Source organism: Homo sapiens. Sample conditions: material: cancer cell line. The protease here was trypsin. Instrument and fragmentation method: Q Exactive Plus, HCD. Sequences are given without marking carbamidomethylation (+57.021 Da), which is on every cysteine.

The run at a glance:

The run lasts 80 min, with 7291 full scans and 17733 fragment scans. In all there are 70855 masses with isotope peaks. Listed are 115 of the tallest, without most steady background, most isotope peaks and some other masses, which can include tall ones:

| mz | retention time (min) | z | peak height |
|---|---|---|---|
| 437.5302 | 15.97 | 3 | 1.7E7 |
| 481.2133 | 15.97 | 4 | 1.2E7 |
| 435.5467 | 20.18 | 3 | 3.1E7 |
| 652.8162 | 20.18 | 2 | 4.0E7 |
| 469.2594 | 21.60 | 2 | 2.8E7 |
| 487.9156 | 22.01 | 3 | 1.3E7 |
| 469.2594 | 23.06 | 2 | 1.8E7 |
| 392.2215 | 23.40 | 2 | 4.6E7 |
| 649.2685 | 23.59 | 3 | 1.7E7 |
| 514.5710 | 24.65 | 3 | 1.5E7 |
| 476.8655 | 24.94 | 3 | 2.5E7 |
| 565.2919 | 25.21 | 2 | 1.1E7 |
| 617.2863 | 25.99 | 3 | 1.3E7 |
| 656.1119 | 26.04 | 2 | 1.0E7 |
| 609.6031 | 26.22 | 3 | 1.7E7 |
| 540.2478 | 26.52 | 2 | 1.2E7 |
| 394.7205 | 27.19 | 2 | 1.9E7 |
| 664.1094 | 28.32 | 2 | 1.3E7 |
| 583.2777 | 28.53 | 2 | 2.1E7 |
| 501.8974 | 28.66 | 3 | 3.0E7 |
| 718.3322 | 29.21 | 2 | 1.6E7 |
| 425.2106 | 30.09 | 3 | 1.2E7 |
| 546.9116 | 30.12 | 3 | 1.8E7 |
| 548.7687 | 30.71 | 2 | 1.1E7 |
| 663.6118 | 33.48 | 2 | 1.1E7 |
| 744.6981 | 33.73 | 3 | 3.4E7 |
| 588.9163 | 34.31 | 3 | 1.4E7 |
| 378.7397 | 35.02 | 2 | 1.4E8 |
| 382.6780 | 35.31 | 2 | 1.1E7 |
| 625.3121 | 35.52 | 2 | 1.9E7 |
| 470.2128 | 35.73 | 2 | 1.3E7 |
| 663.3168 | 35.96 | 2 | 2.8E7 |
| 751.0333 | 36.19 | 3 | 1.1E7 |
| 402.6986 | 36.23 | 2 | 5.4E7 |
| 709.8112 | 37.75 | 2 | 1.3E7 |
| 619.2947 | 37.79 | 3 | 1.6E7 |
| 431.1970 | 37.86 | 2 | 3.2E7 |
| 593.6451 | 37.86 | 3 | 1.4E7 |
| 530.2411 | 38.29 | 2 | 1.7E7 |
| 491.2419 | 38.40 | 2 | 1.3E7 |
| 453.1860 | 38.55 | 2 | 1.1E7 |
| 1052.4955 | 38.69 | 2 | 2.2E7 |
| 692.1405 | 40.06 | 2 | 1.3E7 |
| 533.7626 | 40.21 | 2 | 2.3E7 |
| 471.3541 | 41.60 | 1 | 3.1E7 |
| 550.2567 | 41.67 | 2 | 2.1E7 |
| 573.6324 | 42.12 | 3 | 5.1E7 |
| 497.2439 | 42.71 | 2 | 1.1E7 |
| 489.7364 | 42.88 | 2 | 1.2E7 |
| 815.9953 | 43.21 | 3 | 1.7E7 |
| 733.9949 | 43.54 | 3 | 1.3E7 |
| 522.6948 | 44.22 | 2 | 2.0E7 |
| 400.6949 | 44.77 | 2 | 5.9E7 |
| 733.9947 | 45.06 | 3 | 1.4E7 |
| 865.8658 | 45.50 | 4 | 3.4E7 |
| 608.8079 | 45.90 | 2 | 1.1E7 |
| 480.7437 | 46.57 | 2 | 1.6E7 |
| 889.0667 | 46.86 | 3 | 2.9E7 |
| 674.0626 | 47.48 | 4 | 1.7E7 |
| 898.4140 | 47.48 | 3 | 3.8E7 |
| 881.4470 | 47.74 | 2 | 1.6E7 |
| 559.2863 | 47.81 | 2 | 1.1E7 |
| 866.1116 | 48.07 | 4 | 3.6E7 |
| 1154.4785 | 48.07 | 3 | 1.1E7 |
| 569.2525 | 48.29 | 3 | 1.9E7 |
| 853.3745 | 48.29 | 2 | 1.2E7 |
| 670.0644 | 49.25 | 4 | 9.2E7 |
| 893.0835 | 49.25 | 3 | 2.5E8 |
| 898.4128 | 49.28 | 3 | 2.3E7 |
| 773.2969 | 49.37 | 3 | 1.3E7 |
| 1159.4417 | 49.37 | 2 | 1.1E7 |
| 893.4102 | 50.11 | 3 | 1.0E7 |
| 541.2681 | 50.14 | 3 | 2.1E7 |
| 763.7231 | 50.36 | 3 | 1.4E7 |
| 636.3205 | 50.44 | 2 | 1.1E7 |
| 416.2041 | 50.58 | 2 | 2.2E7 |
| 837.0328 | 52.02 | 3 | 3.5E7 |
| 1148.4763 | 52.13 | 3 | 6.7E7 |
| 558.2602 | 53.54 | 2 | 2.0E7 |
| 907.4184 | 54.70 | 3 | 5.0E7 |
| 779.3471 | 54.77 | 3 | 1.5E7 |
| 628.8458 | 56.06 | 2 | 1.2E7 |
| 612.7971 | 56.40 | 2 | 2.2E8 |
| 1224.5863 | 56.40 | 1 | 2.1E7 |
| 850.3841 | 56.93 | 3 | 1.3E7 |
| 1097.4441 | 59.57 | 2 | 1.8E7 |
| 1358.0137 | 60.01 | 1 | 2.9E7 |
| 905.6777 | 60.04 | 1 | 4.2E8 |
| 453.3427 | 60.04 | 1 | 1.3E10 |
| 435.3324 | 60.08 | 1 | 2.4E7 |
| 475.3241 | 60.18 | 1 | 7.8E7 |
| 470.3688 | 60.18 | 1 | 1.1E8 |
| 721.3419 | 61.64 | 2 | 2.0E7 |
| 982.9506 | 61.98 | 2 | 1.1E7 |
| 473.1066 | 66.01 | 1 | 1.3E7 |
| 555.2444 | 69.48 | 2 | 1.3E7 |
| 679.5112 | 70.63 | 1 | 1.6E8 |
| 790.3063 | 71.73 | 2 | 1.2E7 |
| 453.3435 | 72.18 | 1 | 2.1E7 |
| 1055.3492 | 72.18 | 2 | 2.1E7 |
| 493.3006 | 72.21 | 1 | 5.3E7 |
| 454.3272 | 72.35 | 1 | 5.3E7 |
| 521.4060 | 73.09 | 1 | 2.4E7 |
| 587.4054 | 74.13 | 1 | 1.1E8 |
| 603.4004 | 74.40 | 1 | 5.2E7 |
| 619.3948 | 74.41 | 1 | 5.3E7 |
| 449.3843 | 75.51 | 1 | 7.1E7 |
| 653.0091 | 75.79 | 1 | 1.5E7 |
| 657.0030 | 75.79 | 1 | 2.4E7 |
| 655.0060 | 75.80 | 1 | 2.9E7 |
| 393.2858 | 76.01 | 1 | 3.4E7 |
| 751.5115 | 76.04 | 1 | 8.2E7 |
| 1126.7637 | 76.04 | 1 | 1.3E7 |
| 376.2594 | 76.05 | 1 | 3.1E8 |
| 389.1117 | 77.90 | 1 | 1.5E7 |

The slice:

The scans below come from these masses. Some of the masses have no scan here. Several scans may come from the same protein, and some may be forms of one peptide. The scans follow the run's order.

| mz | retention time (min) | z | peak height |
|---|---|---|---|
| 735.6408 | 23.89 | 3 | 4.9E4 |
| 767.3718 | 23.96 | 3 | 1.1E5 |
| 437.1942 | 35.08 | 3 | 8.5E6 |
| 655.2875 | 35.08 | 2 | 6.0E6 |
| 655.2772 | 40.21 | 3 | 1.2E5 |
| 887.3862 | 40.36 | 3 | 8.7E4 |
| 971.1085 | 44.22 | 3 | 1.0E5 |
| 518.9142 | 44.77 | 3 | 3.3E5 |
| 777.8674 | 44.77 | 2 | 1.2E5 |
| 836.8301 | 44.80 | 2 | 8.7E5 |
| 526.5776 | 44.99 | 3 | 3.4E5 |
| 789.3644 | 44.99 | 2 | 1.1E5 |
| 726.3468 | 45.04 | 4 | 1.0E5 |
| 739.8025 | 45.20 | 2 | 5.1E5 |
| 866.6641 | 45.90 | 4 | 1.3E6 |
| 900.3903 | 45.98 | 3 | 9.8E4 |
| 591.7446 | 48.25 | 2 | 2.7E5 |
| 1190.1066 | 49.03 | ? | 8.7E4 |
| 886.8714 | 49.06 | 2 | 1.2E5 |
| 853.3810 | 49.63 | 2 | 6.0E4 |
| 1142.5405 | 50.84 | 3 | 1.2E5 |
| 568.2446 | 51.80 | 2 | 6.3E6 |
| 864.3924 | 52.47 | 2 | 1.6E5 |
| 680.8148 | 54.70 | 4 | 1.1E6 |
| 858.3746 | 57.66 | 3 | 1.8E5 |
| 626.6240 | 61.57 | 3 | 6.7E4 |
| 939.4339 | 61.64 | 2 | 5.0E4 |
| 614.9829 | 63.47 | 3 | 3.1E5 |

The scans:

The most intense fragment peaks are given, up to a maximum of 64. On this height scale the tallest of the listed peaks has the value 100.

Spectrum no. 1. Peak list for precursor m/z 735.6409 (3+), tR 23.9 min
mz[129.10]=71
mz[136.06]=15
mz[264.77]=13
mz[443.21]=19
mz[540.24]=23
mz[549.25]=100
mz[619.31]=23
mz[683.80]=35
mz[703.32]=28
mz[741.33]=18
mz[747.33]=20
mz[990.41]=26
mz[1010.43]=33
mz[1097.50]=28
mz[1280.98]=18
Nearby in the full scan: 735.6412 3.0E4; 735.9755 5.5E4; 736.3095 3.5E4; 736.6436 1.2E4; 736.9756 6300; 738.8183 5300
Top hit: KVEEEGS[Phospho]PGDPDHEASTQGR
Certainty: 0.60
Source protein: Opioid growth factor receptor (OGFR, Q9NZT2), if the peptide is right
What each peak is: 443.21 -> y(8)^2, 549.25 -> y(10)^2, 619.31 -> y(6), 683.80 -> y(13)^2, 1097.50 -> y(10)

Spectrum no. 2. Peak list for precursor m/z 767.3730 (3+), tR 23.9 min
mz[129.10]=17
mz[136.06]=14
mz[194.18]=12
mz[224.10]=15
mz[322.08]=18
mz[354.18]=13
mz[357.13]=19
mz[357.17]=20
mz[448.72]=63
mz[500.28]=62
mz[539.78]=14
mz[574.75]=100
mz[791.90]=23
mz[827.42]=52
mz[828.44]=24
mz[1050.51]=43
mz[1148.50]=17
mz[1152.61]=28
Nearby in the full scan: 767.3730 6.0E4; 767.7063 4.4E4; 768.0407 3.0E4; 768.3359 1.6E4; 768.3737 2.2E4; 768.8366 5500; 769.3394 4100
Top hit: KNQKPSQVNGAPGS[Phospho]PTEPAGQK
Certainty: 0.60
Source protein: Myb-binding protein 1A (MYBBP1A, Q9BQG0), if the peptide is right
What each peak is: 129.10 -> y(1)-H2O, 322.08 -> internal-PGS[Phospho], 354.18 -> b(3)-NH3, 448.72 -> y(9)-H3PO4^2, 500.28 -> y(5), 574.75 -> y(11)^2, 827.42 -> y(8), 1050.51 -> y(11)-H3PO4, 1148.50 -> y(11), 1152.61 -> b(11)

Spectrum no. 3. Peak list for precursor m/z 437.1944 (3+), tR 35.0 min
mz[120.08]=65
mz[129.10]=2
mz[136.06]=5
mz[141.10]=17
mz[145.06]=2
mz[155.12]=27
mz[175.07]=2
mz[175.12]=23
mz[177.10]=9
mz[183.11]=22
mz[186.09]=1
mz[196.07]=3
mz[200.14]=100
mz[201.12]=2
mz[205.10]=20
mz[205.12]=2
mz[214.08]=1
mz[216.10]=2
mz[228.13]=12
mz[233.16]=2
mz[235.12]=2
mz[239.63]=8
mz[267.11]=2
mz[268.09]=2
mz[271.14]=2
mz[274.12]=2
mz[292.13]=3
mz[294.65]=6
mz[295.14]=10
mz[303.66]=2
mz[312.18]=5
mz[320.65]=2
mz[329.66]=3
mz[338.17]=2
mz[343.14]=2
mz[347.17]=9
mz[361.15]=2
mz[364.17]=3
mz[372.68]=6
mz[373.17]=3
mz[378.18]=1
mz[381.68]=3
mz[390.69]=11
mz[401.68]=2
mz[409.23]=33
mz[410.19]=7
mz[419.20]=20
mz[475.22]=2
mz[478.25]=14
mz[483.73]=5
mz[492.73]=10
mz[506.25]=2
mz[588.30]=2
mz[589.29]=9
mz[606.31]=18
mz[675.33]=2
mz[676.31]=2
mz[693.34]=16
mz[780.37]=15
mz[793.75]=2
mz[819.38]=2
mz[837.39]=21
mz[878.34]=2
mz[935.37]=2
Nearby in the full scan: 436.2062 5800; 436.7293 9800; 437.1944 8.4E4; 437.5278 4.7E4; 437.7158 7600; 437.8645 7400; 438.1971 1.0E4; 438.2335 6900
Top hit: NIFGSSQS[Phospho]PHR
Certainty: 0.99
Source protein: Ras-related protein Rab-44 (RAB44, Q7Z6P3)
What each peak is: 120.08 -> F immonium, 145.06 -> internal-GS, 175.07 -> internal-SS, 175.12 -> y(1), 177.10 -> internal-FG-CO, 200.14 -> a(2), 205.10 -> internal-FG, 205.12 -> y(3)^2, 216.10 -> internal-SQ, 228.13 -> b(2), 235.12 -> internal-PH, 239.63 -> y(4)-H3PO4^2, 274.12 -> internal-FGS-H2O, 292.13 -> internal-FGS, 303.66 -> y(5)-H3PO4^2, 312.18 -> y(2), 347.17 -> y(6)-H3PO4^2, 390.69 -> y(7)-H3PO4^2, 409.23 -> y(3), 419.20 -> y(8)-H3PO4^2, 478.25 -> y(4)-H3PO4, 492.73 -> y(9)-H3PO4^2, 606.31 -> y(5)-H3PO4, 693.34 -> y(6)-H3PO4, 780.37 -> y(7)-H3PO4, 837.39 -> y(8)-H3PO4, 878.34 -> y(7), 935.37 -> y(8)

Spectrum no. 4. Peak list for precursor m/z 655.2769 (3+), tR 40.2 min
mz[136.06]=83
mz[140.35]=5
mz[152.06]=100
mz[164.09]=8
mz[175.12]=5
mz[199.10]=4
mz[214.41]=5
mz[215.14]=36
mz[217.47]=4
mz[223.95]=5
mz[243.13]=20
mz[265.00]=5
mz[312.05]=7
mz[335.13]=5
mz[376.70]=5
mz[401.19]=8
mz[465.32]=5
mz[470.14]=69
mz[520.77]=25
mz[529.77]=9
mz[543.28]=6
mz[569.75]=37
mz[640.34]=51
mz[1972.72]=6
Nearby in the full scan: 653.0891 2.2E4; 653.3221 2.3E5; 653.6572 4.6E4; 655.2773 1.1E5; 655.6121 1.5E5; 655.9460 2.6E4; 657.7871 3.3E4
Top hit: LESSDLT[Phospho]PPHS[Phospho]PPPSSR
Certainty: 0.50
Not ruled out: LES[Phospho]SDLTPPHS[Phospho]PPPSSR (prob. 0.25); LESS[Phospho]DLTPPHS[Phospho]PPPSSR (prob. 0.20)
Source protein: Pleckstrin homology domain-containing family G member 2 (PLEKHG2, Q9H7P9)
What each peak is for the first candidate: 175.12 -> y(1), 215.14 -> a(2), 243.13 -> b(2), 520.77 -> y(10)-H3PO4^2, 543.28 -> y(5), 569.75 -> y(10)^2, 640.34 -> y(6)

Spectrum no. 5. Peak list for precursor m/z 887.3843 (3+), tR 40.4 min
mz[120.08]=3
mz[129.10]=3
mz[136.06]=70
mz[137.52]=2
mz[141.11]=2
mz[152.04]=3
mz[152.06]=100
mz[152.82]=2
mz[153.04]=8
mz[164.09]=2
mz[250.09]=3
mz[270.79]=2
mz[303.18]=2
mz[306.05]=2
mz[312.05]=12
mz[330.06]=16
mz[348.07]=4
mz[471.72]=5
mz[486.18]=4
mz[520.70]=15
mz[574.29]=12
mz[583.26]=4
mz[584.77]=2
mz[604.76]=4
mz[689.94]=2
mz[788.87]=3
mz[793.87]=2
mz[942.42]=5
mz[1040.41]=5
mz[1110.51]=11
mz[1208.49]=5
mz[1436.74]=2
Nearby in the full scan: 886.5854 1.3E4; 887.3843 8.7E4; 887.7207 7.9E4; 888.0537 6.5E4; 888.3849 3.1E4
Top hit: SKETSSPGTDDVFTPAPSDS[Phospho]PSSQR
Certainty: 0.45
Not ruled out: SKETSSPGTDDVFTPAPS[Phospho]DSPSSQR (prob. 0.15)
Source protein: Sodium/hydrogen exchanger 1 (SLC9A1, P19634), if the peptide is right
What each peak is for the first candidate: 120.08 -> F immonium, 303.18 -> y(2), 471.72 -> y(9)-H3PO4^2, 486.18 -> internal-PGTDD, 520.70 -> y(9)^2, 574.29 -> y(5), 604.76 -> y(11)^2, 942.42 -> y(9)-H3PO4, 1040.41 -> y(9), 1110.51 -> y(11)-H3PO4, 1208.49 -> y(11)

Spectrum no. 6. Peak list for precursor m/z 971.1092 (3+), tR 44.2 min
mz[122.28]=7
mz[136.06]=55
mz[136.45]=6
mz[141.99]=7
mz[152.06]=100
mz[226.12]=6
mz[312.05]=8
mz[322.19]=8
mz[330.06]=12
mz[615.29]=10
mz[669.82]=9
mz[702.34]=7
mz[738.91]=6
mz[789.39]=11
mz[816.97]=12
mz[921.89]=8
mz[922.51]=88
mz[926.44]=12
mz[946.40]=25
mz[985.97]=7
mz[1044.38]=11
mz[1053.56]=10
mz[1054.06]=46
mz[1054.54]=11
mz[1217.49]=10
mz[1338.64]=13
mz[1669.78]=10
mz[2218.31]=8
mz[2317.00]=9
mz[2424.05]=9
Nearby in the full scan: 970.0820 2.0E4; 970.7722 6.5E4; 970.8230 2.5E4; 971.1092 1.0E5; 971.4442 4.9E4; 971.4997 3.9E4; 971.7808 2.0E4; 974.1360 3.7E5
Top hit: T[Phospho]QSGSSLSLASAATTEPESVHSGGTPSQR at M+1
Certainty: 0.15
Not ruled out: TQSGSSLS[Phospho]LASAATTEPESVHSGGTPSQR at M+1 (prob. 0.10); TQSGSS[Phospho]LSLASAATTEPESVHSGGTPSQR at M+1 (prob. 0.05); TQSGSSLSLAS[Phospho]AATTEPESVHSGGTPSQR at M+1 (prob. 0.05)
Source protein: Calmodulin-regulated spectrin-associated protein 1 (CAMSAP1, Q5T5Y3), if the peptide is right
What each peak is for the first candidate: 669.82 -> y(13)^2, 789.39 -> y(8), 926.44 -> y(9), 1338.64 -> y(13), 1669.78 -> y(16), 2424.05 -> b(25)

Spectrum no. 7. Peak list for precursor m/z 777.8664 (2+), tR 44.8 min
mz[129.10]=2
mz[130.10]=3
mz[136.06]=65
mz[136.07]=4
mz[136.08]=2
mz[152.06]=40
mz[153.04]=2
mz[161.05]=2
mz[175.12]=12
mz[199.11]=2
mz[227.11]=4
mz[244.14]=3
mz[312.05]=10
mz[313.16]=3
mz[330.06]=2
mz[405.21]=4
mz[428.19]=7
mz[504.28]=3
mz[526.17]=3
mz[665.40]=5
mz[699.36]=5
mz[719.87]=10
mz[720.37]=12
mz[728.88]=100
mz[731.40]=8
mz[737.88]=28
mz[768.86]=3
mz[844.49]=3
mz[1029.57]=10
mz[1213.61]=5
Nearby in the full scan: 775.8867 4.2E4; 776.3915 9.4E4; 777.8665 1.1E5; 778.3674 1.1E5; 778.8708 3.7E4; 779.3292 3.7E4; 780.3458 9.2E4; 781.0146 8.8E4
Top hit: SRS[Phospho]DNALNLVTER
Certainty: 0.98
Source protein: Prickle-like protein 1 (PRICKLE1, Q96MT3)
What each peak is: 175.12 -> y(1), 227.11 -> b(2)-NH3, 244.14 -> b(2), 313.16 -> b(3)-H3PO4, 405.21 -> y(3), 428.19 -> b(4)-H3PO4, 504.28 -> y(4), 526.17 -> b(4), 728.88 -> parent-H3PO4^2, 731.40 -> y(6), 768.86 -> parent-H2O^2, 844.49 -> y(7), 1029.57 -> y(9), 1213.61 -> y(11)-H3PO4

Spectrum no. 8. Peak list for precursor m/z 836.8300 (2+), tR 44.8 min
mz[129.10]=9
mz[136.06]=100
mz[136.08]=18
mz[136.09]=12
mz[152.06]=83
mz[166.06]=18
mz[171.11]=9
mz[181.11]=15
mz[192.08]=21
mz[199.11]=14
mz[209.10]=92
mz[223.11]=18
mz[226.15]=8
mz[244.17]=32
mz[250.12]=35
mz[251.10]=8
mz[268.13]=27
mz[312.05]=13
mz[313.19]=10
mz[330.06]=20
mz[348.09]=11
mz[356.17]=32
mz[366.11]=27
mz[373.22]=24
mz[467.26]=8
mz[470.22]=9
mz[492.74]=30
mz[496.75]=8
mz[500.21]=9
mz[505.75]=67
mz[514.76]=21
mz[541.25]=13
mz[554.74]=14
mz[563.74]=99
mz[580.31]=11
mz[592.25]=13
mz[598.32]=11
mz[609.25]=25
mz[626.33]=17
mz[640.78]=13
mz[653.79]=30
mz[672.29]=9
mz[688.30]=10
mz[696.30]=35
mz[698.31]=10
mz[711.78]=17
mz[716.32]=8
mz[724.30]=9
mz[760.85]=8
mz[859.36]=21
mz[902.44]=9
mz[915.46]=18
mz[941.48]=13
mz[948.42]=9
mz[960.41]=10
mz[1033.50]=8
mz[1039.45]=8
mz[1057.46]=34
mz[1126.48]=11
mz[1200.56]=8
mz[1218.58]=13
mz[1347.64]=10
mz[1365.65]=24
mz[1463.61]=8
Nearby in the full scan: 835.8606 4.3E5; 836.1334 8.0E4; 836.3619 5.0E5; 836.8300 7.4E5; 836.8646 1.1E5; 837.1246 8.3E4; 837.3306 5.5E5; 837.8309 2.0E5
Top hit: YSPTS[Phospho]PTYSPTS[Phospho]PK
Certainty: 0.95
Source protein: DNA-directed RNA polymerase II subunit RPB1 (POLR2A, P24928)
What each peak is: 129.10 -> y(1)-H2O, 136.08 -> Y immonium, 223.11 -> a(2), 226.15 -> y(2)-H2O, 244.17 -> y(2), 251.10 -> b(2), 313.19 -> y(3)-H3PO4, 348.09 -> internal-PTS[Phospho]-H2O, 366.11 -> internal-PTS[Phospho], 563.74 -> y(10)-H3PO4^2, 598.32 -> y(6)-H3PO4, 609.25 -> y(5), 696.30 -> y(6), 711.78 -> y(12)^2, 716.32 -> b(7)-H3PO4, 859.36 -> y(7), 960.41 -> y(8), 1039.45 -> y(9)-H2O, 1057.46 -> y(9), 1126.48 -> y(10)-H3PO4

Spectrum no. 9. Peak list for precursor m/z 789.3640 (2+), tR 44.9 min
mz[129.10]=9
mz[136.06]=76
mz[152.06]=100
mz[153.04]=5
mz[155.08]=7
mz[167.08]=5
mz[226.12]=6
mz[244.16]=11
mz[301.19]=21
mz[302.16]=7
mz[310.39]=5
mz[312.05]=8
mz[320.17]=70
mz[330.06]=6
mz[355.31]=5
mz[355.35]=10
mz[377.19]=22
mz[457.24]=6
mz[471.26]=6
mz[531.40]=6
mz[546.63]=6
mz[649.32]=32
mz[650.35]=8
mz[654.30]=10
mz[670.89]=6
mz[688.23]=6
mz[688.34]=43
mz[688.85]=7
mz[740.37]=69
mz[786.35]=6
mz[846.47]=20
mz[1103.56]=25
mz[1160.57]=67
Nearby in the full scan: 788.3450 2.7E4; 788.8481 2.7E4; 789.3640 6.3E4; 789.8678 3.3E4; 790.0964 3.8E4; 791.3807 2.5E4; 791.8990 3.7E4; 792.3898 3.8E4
Top hit: S[Phospho]LHGPCPVTTFGPK
Certainty: 0.99
Source protein: NAD kinase (NADK, O95544)
What each peak is: 129.10 -> y(1)-H2O, 155.08 -> internal-GP, 244.16 -> y(2), 301.19 -> y(3), 320.17 -> b(3)-H3PO4, 377.19 -> b(4)-H3PO4, 649.32 -> y(12)^2, 650.35 -> y(6), 740.37 -> parent-H3PO4^2, 846.47 -> y(8), 1103.56 -> y(10), 1160.57 -> y(11)

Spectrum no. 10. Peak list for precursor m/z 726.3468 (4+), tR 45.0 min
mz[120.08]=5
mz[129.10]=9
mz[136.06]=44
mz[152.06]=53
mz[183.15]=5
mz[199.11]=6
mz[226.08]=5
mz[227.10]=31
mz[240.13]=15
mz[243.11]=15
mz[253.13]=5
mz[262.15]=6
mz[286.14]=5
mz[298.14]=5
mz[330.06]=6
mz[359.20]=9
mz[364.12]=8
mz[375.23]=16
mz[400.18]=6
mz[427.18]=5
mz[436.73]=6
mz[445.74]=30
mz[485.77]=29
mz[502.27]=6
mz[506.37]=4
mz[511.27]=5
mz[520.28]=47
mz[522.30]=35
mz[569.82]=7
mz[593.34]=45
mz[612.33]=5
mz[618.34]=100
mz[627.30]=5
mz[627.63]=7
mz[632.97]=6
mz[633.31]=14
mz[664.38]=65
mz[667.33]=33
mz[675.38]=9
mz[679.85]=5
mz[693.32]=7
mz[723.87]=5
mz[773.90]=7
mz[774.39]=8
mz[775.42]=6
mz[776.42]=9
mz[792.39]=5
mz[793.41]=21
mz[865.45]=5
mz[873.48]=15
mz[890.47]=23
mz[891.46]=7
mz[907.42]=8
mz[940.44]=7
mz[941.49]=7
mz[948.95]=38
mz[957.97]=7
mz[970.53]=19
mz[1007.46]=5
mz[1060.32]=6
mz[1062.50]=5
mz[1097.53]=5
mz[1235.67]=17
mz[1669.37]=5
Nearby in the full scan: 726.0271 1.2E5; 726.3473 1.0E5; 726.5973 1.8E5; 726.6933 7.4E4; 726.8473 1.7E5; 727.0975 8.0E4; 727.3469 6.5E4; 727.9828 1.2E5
Top hit: KEKPELSEPSHLNGPS[Phospho]SDPEAAFLSR
Certainty: 0.40
Not ruled out: KEKPELSEPSHLNGPSS[Phospho]DPEAAFLSR (prob. 0.30); KEKPELSEPS[Phospho]HLNGPSSDPEAAFLSR (prob. 0.15)
Source protein: Serine/threonine-protein kinase WNK1 (WNK1, Q9H4A3)
What each peak is for the first candidate: 120.08 -> F immonium, 240.13 -> b(2)-H2O, 262.15 -> y(2), 298.14 -> internal-PEA, 375.23 -> y(3), 436.73 -> y(8)-H2O^2, 445.74 -> y(8)^2, 511.27 -> b(9)-NH3^2, 522.30 -> y(4), 593.34 -> y(5), 612.33 -> b(5), 664.38 -> y(6), 679.85 -> b(12)-NH3^2, 773.90 -> b(14)^2, 775.42 -> y(7)-H2O, 793.41 -> y(7), 890.47 -> y(8), 940.44 -> b(17)-H2O^2, 941.49 -> b(8), 957.97 -> b(18)-H3PO4^2

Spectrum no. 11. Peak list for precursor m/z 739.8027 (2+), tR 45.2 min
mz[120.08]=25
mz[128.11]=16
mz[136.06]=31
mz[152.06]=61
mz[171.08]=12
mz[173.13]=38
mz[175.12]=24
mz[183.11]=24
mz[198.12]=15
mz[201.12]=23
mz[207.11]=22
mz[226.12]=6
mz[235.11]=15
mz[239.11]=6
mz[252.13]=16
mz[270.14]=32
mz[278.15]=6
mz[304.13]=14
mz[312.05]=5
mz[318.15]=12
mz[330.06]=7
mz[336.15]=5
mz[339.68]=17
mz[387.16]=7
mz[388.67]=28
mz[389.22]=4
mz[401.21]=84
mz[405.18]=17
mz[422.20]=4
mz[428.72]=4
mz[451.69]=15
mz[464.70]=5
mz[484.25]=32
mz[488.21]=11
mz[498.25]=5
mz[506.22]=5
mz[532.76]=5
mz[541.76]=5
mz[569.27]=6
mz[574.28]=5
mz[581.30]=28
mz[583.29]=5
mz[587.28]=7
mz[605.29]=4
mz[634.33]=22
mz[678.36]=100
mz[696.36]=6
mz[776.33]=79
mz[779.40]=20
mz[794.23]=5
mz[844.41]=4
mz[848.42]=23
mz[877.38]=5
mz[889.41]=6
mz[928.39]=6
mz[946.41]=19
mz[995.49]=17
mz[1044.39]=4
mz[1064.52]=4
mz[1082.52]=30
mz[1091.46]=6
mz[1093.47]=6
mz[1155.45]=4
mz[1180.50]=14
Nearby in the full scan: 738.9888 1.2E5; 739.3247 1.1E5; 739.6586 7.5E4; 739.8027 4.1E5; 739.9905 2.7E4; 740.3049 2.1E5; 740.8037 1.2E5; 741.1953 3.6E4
Top hit: VTSFS[Phospho]TPPT[Phospho]PER
Certainty: 0.98
Source protein: Uncharacterized protein KIAA0930 (KIAA0930, Q6ICG6)
What each peak is: 120.08 -> F immonium, 173.13 -> a(2), 175.12 -> y(1), 183.11 -> b(2)-H2O, 201.12 -> b(2), 207.11 -> internal-SF-CO, 235.11 -> internal-SF, 270.14 -> b(3)-H2O, 318.15 -> internal-TSF-H2O, 336.15 -> internal-TSF, 339.68 -> y(6)-H3PO4^2, 388.67 -> y(6)^2, 401.21 -> y(3), 484.25 -> y(4)-H3PO4, 581.30 -> y(5)-H3PO4, 605.29 -> b(6)-H3PO4, 678.36 -> y(6)-H3PO4, 776.33 -> y(6), 779.40 -> y(7)-H3PO4, 877.38 -> y(7), 946.41 -> y(8)-H3PO4, 1093.47 -> y(9)-H3PO4, 1180.50 -> y(10)-H3PO4

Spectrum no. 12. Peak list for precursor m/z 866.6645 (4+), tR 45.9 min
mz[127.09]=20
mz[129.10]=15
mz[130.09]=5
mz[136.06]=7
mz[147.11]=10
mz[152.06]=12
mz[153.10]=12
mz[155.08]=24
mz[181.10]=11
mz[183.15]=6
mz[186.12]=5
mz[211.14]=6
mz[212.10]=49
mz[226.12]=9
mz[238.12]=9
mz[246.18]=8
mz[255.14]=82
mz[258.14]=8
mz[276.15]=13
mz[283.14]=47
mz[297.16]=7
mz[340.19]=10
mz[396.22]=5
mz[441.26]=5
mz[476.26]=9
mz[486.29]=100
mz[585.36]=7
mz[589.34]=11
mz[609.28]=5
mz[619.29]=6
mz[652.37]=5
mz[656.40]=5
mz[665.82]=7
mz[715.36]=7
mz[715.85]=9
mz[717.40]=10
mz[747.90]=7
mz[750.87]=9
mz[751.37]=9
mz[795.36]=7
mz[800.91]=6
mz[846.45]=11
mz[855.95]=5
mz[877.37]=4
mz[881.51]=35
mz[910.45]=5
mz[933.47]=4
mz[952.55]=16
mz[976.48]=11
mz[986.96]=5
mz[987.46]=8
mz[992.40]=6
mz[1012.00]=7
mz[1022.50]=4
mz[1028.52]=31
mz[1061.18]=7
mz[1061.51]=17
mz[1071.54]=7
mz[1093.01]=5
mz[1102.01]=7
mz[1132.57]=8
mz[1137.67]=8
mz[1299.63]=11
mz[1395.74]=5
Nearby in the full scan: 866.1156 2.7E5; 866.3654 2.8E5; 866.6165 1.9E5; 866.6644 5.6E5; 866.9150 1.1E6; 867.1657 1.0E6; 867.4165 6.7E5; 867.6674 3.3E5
Top hit: GPGAPGLAHLQESQAGS[Phospho]DTDVEEGKAPQAVPLEK
Certainty: 0.80
Not ruled out: GPGAPGLAHLQES[Phospho]QAGSDTDVEEGKAPQAVPLEK (prob. 0.05)
Source protein: Mediator of DNA damage checkpoint protein 1 (MDC1, Q14676)
What each peak is for the first candidate: 127.09 -> a(2), 129.10 -> y(1)-H2O, 130.09 -> y(1)-NH3, 147.11 -> y(1), 155.08 -> b(2), 183.15 -> internal-PL-CO, 186.12 -> internal-GK, 211.14 -> internal-PL, 212.10 -> b(3), 226.12 -> internal-PQ, 255.14 -> a(4), 258.14 -> y(2)-H2O, 276.15 -> y(2), 283.14 -> b(4), 297.16 -> internal-APQ, 340.19 -> internal-PLE, 396.22 -> internal-PQAV, 441.26 -> y(8)^2, 476.26 -> internal-PGLAH, 486.29 -> y(4), 585.36 -> y(5), 589.34 -> internal-PGLAHL, 656.40 -> y(6), 747.90 -> y(14)^2, 855.95 -> y(16)^2, 877.37 -> b(18)^2, 881.51 -> y(8), 952.55 -> y(9), 976.48 -> y(19)-H3PO4^2, 1012.00 -> y(20)-H3PO4^2, 1061.18 -> y(30)^3, 1061.51 -> y(30)^3 iso1, 1137.67 -> y(11), 1395.74 -> y(13)

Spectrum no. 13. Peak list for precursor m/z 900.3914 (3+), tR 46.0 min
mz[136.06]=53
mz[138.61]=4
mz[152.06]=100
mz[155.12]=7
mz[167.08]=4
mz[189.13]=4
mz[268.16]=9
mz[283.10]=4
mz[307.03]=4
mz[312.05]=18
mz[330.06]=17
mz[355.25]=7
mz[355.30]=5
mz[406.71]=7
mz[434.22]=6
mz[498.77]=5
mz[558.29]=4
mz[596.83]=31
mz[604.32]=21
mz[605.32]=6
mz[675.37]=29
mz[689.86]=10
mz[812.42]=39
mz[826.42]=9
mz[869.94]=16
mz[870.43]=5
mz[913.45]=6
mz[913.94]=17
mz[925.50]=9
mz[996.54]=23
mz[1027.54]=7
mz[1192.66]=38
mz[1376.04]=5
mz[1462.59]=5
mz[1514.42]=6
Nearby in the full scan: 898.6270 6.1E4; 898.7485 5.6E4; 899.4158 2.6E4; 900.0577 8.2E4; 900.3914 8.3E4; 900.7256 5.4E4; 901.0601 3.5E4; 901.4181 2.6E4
Top hit: LS[Phospho]SSGSNCSSGSEGEPVALHAGICVR at M+1
Certainty: 0.25
Not ruled out: LSSS[Phospho]GSNCSSGSEGEPVALHAGICVR at M+1 (prob. 0.20); LSS[Phospho]SGSNCSSGSEGEPVALHAGICVR at M+1 (prob. 0.20); LSSSGS[Phospho]NCSSGSEGEPVALHAGICVR at M+1 (prob. 0.20)
Source protein: Ubiquitin carboxyl-terminal hydrolase 24 (USP24, Q9UPU5)
What each peak is for the first candidate: 268.16 -> internal-PVA, 406.71 -> y(7)^2, 434.22 -> y(3), 498.77 -> y(9)^2, 596.83 -> y(11)^2, 604.32 -> y(5), 675.37 -> y(6), 689.86 -> y(13)^2, 812.42 -> y(7), 826.42 -> y(16)^2, 869.94 -> y(17)^2, 913.45 -> y(18)^2, 925.50 -> y(8), 996.54 -> y(9), 1192.66 -> y(11)

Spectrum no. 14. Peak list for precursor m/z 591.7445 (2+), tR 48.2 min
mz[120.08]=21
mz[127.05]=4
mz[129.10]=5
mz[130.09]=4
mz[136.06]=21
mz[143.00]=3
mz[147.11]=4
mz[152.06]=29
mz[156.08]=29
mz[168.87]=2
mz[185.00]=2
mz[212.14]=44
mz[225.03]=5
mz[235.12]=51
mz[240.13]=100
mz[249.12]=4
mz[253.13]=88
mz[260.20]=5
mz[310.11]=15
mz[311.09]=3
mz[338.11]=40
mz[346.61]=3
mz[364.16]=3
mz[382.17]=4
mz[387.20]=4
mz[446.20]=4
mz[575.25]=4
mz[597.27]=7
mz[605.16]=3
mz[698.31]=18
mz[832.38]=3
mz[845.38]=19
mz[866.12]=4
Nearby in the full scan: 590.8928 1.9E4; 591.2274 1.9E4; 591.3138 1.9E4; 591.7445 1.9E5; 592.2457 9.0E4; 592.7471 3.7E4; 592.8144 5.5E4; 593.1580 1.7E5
Top hit: S[Phospho]GLFTNTEPH
Certainty: 0.99
Source protein: Nuclear pore complex protein Nup107 (NUP107, P57740)
What each peak is: 120.08 -> F immonium, 127.05 -> b(2)-H3PO4, 156.08 -> y(1), 225.03 -> b(2), 235.12 -> y(2)-H2O, 240.13 -> b(3)-H3PO4, 249.12 -> internal-FT, 253.13 -> y(2), 310.11 -> a(3), 338.11 -> b(3), 364.16 -> y(3)-H2O, 382.17 -> y(3), 387.20 -> b(4)-H3PO4, 597.27 -> y(5), 698.31 -> y(6), 832.38 -> b(8)-H3PO4, 845.38 -> y(7)

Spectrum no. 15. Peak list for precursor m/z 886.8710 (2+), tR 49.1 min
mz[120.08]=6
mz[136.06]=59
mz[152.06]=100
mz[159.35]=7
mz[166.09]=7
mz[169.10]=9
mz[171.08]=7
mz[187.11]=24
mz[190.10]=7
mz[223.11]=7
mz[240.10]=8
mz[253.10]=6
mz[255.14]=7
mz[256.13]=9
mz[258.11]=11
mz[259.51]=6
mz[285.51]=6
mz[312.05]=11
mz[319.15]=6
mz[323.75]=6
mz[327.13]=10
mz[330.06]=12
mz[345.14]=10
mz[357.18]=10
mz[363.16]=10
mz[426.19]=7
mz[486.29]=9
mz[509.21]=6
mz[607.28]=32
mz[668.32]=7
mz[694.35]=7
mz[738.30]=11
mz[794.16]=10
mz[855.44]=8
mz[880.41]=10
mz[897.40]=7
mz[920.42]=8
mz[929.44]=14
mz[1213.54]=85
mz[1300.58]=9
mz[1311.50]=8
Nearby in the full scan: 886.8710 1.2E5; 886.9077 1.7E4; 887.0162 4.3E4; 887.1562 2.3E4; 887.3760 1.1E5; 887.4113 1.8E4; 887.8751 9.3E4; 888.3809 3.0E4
Top hit: VSSTSPSTGEHELS[Phospho]AGF
Certainty: 0.45
Not ruled out: VSSTSPS[Phospho]TGEHELSAGF (prob. 0.30); VSSTSPST[Phospho]GEHELSAGF (prob. 0.10)
Source protein: C-C chemokine receptor type 1 (CCR1, P32246)
What each peak is for the first candidate: 120.08 -> F immonium, 166.09 -> y(1), 169.10 -> b(2)-H2O, 187.11 -> b(2), 223.11 -> y(2), 256.13 -> b(3)-H2O, 357.18 -> b(4)-H2O, 363.16 -> y(4)-H3PO4, 607.28 -> y(12)-H3PO4^2, 1213.54 -> y(12)-H3PO4, 1300.58 -> y(13)-H3PO4, 1311.50 -> y(12)

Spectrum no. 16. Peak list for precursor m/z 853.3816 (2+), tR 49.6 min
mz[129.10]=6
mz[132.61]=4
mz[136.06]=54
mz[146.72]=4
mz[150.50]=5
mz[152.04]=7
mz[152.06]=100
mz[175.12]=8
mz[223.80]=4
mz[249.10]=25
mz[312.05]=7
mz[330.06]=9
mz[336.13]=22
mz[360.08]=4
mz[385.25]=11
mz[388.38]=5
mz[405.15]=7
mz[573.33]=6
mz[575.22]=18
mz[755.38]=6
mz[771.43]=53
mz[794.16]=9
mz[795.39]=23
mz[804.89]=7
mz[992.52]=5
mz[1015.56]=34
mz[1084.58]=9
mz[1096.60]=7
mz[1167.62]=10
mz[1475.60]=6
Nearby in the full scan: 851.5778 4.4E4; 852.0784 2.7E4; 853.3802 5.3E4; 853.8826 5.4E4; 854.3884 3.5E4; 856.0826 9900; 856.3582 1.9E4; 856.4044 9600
Top hit: [Gln->pyro-Glu]-QHSSTS[Phospho]PFPTSTPLR
Certainty: 0.80
Not ruled out: [Gln->pyro-Glu]-QHSS[Phospho]TSPFPTSTPLR (prob. 0.15)
Source protein: Chromatin assembly factor 1 subunit A (CHAF1A, Q13111)
What each peak is for the first candidate: 175.12 -> y(1), 249.10 -> b(2), 336.13 -> b(3), 385.25 -> y(3), 405.15 -> b(4)-H2O, 573.33 -> y(5), 771.43 -> y(7), 1015.56 -> y(9), 1084.58 -> y(10)-H3PO4

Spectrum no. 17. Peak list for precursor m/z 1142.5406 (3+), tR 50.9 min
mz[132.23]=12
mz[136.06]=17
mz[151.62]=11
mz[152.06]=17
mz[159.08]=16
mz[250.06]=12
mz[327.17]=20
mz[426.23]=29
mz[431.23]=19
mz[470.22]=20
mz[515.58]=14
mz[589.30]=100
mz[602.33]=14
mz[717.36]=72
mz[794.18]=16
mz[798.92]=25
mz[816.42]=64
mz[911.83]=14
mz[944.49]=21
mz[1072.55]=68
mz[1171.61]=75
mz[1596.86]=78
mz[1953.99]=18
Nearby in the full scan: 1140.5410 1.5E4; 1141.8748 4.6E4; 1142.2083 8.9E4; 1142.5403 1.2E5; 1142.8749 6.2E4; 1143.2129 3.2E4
Top hit: ASETVSEAS[Phospho]PGSTASQTGVPTQVVQQVQGTQQR at M+2
Certainty: 0.50
Not ruled out: ASET[Phospho]VSEASPGSTASQTGVPTQVVQQVQGTQQR at M+2 (prob. 0.10); ASETVS[Phospho]EASPGSTASQTGVPTQVVQQVQGTQQR at M+2 (prob. 0.05); ASETVSEASPGS[Phospho]TASQTGVPTQVVQQVQGTQQR at M+2 (prob. 0.05)
Source protein: MHC class II regulatory factor RFX1 (RFX1, P22670), if the peptide is right
What each peak is for the first candidate: 159.08 -> b(2), 327.17 -> internal-PTQ, 426.23 -> internal-VPTQ, 431.23 -> y(3), 470.22 -> b(5)-H2O, 589.30 -> y(5), 717.36 -> y(6), 798.92 -> y(14)^2, 816.42 -> y(7), 944.49 -> y(8), 1072.55 -> y(9), 1171.61 -> y(10), 1596.86 -> y(14)

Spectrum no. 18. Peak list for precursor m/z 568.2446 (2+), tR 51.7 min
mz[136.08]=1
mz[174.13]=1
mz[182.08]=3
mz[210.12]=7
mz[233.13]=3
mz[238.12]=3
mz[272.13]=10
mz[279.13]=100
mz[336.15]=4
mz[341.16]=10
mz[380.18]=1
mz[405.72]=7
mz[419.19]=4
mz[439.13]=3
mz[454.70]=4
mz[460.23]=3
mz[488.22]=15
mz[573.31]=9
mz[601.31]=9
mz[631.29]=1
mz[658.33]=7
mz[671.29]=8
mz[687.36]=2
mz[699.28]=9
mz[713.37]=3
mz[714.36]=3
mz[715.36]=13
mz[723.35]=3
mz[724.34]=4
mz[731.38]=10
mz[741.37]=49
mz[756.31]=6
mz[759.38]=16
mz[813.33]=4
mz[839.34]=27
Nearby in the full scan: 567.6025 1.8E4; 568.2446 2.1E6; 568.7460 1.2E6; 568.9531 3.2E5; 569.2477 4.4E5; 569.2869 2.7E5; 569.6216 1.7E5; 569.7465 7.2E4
Top hit: RDS[Phospho]FIGTPY
Certainty: 0.99
Source protein: Serine/threonine-protein kinase 10 (STK10, O94804) (or a close relative)
What each peak is: 136.08 -> Y immonium, 182.08 -> y(1), 272.13 -> b(2), 279.13 -> y(2), 341.16 -> b(3)-H3PO4, 380.18 -> y(3), 419.19 -> y(4)-H2O, 439.13 -> b(3), 488.22 -> b(4)-H3PO4, 601.31 -> b(5)-H3PO4, 658.33 -> b(6)-H3PO4, 671.29 -> a(5), 699.28 -> b(5), 756.31 -> b(6), 759.38 -> b(7)-H3PO4, 839.34 -> b(7)-H2O

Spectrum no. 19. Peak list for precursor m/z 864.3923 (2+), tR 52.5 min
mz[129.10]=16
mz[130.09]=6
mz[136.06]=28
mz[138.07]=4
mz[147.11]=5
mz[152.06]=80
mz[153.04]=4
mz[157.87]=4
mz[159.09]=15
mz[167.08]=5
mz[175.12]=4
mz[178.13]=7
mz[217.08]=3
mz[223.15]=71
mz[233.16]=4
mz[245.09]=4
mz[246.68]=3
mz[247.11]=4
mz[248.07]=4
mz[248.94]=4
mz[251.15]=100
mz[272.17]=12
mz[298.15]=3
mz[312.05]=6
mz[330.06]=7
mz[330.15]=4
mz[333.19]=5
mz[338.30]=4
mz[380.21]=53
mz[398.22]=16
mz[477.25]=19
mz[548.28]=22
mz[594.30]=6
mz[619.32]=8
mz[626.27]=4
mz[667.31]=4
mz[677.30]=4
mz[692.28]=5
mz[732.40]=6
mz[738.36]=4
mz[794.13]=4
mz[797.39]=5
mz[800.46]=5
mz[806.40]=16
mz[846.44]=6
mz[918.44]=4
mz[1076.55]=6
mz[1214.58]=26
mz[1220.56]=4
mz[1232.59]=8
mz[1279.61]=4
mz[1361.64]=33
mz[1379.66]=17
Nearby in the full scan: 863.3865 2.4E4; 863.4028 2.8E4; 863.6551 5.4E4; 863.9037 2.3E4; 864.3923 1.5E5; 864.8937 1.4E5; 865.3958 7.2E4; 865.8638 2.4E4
Top hit: HLFSS[Phospho]TENLAAGSWK
Certainty: 0.55
Not ruled out: HLFS[Phospho]STENLAAGSWK (prob. 0.35); HLFSST[Phospho]ENLAAGSWK (prob. 0.10)
Source protein: Rab11 family-interacting protein 1 (RAB11FIP1, Q6WKZ4)
What each peak is for the first candidate: 129.10 -> y(1)-H2O, 130.09 -> y(1)-NH3, 147.11 -> y(1), 159.09 -> W immonium, 223.15 -> a(2), 251.15 -> b(2), 333.19 -> y(2), 380.21 -> b(3)-H2O, 398.22 -> b(3), 477.25 -> y(4), 548.28 -> y(5), 619.32 -> y(6), 626.27 -> b(11)^2, 732.40 -> y(7), 846.44 -> y(8), 1232.59 -> y(12)-H3PO4, 1379.66 -> y(13)-H3PO4

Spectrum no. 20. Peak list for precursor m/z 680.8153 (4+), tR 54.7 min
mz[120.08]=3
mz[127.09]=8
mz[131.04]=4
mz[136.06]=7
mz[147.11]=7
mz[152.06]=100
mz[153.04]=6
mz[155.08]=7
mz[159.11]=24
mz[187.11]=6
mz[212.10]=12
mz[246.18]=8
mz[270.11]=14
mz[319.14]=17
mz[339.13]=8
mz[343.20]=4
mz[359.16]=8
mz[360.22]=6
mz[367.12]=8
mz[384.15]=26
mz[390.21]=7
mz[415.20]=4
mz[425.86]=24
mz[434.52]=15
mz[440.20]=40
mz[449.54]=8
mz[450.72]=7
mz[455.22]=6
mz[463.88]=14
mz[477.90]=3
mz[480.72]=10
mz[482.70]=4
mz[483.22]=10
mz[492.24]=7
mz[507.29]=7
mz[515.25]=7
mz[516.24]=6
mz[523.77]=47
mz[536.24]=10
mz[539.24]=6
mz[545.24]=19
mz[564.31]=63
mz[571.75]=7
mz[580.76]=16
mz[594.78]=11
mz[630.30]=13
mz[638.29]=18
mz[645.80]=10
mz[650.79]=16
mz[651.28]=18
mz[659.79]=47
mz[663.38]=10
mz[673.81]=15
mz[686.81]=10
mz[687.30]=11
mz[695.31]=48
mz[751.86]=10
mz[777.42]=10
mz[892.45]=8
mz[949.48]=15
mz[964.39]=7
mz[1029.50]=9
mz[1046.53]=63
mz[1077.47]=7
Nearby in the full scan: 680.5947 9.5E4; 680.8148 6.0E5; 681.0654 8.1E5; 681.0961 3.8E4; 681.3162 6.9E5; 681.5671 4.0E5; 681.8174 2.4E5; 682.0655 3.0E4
Top hit: no reliable match

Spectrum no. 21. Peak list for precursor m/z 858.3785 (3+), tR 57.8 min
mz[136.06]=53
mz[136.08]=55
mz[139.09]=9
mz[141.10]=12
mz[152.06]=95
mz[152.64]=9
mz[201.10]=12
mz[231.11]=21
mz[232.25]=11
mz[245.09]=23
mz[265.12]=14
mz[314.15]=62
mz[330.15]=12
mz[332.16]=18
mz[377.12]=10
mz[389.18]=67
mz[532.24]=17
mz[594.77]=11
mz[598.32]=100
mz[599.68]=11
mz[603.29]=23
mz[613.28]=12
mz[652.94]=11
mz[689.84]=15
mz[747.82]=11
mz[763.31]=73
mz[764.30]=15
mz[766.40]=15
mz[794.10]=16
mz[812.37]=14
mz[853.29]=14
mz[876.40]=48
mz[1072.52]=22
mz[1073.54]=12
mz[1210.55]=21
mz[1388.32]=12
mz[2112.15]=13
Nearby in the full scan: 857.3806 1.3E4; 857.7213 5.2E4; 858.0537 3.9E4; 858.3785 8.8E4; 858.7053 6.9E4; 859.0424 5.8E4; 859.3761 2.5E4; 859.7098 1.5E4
Top hit: no confident match

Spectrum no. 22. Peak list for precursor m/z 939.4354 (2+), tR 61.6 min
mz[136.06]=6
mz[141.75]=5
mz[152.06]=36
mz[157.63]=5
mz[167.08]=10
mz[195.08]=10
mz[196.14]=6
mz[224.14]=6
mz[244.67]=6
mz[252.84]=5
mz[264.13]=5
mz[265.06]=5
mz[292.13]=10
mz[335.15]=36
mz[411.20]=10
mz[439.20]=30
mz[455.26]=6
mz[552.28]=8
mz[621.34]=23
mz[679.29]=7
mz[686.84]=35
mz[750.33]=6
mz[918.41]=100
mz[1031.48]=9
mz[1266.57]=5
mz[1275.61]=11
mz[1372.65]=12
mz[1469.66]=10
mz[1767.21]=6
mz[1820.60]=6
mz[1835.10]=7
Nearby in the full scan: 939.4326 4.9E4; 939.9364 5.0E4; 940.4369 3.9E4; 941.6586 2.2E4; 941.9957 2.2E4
Top hit: QLPS[Phospho]PPFLPAAGTADCR
Certainty: 0.90
Source protein: CCAAT/enhancer-binding protein delta (CEBPD, P49716)
What each peak is: 224.14 -> b(2)-H2O, 265.06 -> internal-PS[Phospho], 335.15 -> y(2), 455.26 -> internal-PPFL, 679.29 -> y(6), 686.84 -> y(13)^2, 750.33 -> y(7), 918.41 -> y(9), 1031.48 -> y(10), 1275.61 -> y(12), 1372.65 -> y(13)

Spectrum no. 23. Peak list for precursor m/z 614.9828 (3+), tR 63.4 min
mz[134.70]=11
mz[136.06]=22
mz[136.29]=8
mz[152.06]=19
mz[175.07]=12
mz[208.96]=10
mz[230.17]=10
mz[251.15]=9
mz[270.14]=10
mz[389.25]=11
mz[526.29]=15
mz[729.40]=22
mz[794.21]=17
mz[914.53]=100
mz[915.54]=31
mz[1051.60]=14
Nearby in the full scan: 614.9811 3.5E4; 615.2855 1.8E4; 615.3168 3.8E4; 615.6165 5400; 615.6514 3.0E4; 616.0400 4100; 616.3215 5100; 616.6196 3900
Top hit: DSLS[Phospho]PVLHPSDLILTR
Certainty: 0.50
Not ruled out: DS[Phospho]LSPVLHPSDLILTR (prob. 0.10)
Source protein: GPN-loop GTPase 1 (GPN1, Q9HCN4), if the peptide is right
What each peak is for the first candidate: 175.07 -> a(2), 251.15 -> internal-LH, 389.25 -> y(3), 526.29 -> y(9)^2, 914.53 -> y(8), 1051.60 -> y(9)

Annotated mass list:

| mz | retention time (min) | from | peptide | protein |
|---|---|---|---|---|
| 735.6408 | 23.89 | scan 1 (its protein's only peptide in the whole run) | KVEEEGS[Phospho]PGDPDHEASTQGR (uncertain) | OGFR, if the peptide is right (rests on one peptide) |
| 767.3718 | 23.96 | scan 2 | KNQKPSQVNGAPGS[Phospho]PTEPAGQK (uncertain) | MYBBP1A, if the peptide is right |
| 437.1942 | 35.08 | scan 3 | NIFGSSQS[Phospho]PHR | RAB44 |
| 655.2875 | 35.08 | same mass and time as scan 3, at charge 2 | NIFGSSQS[Phospho]PHR | RAB44 |
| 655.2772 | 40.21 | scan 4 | LESSDLT[Phospho]PPHS[Phospho]PPPSSR (site uncertain) | PLEKHG2 |
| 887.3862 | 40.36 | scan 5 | SKETSSPGTDDVFTPAPSDS[Phospho]PSSQR (only a guess) | SLC9A1, if the peptide is right |
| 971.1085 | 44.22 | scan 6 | T[Phospho]QSGSSLSLASAATTEPESVHSGGTPSQR at M+1 (only a guess) | CAMSAP1, if the peptide is right |
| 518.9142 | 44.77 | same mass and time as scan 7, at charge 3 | SRS[Phospho]DNALNLVTER | PRICKLE1 |
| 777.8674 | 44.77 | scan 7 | SRS[Phospho]DNALNLVTER | PRICKLE1 |
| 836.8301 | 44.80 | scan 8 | YSPTS[Phospho]PTYSPTS[Phospho]PK | POLR2A |
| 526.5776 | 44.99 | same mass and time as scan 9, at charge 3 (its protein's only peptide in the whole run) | S[Phospho]LHGPCPVTTFGPK | NADK (rests on one peptide) |
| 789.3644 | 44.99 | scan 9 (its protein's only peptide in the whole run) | S[Phospho]LHGPCPVTTFGPK | NADK (rests on one peptide) |
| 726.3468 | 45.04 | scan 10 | KEKPELSEPSHLNGPS[Phospho]SDPEAAFLSR (site uncertain) | WNK1 |
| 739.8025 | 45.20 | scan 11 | VTSFS[Phospho]TPPT[Phospho]PER | KIAA0930 |
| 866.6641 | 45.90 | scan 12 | GPGAPGLAHLQESQAGS[Phospho]DTDVEEGKAPQAVPLEK (site uncertain) | MDC1 |
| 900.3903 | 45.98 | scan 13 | LS[Phospho]SSGSNCSSGSEGEPVALHAGICVR at M+1 (site uncertain) | USP24 |
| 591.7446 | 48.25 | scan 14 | S[Phospho]GLFTNTEPH | NUP107 |
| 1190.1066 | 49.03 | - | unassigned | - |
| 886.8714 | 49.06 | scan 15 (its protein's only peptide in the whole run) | VSSTSPSTGEHELS[Phospho]AGF (site uncertain) | CCR1 (rests on one peptide) |
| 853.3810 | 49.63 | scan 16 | [Gln->pyro-Glu]-QHSSTS[Phospho]PFPTSTPLR (site uncertain) | CHAF1A |
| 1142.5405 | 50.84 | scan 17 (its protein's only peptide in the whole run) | ASETVSEAS[Phospho]PGSTASQTGVPTQVVQQVQGTQQR at M+2 (only a guess) | RFX1, if the peptide is right (rests on one peptide) |
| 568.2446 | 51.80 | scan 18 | RDS[Phospho]FIGTPY | STK10 (or a close relative) |
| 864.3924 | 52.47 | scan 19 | HLFSS[Phospho]TENLAAGSWK (site uncertain) | RAB11FIP1 |
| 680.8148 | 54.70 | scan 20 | unassigned | - |
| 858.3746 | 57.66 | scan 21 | unassigned | - |
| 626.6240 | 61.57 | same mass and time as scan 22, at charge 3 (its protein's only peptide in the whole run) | QLPS[Phospho]PPFLPAAGTADCR | CEBPD (rests on one peptide) |
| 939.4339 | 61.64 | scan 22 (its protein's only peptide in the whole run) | QLPS[Phospho]PPFLPAAGTADCR | CEBPD (rests on one peptide) |
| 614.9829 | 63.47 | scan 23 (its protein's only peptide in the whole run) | DSLS[Phospho]PVLHPSDLILTR (uncertain) | GPN1, if the peptide is right (rests on one peptide) |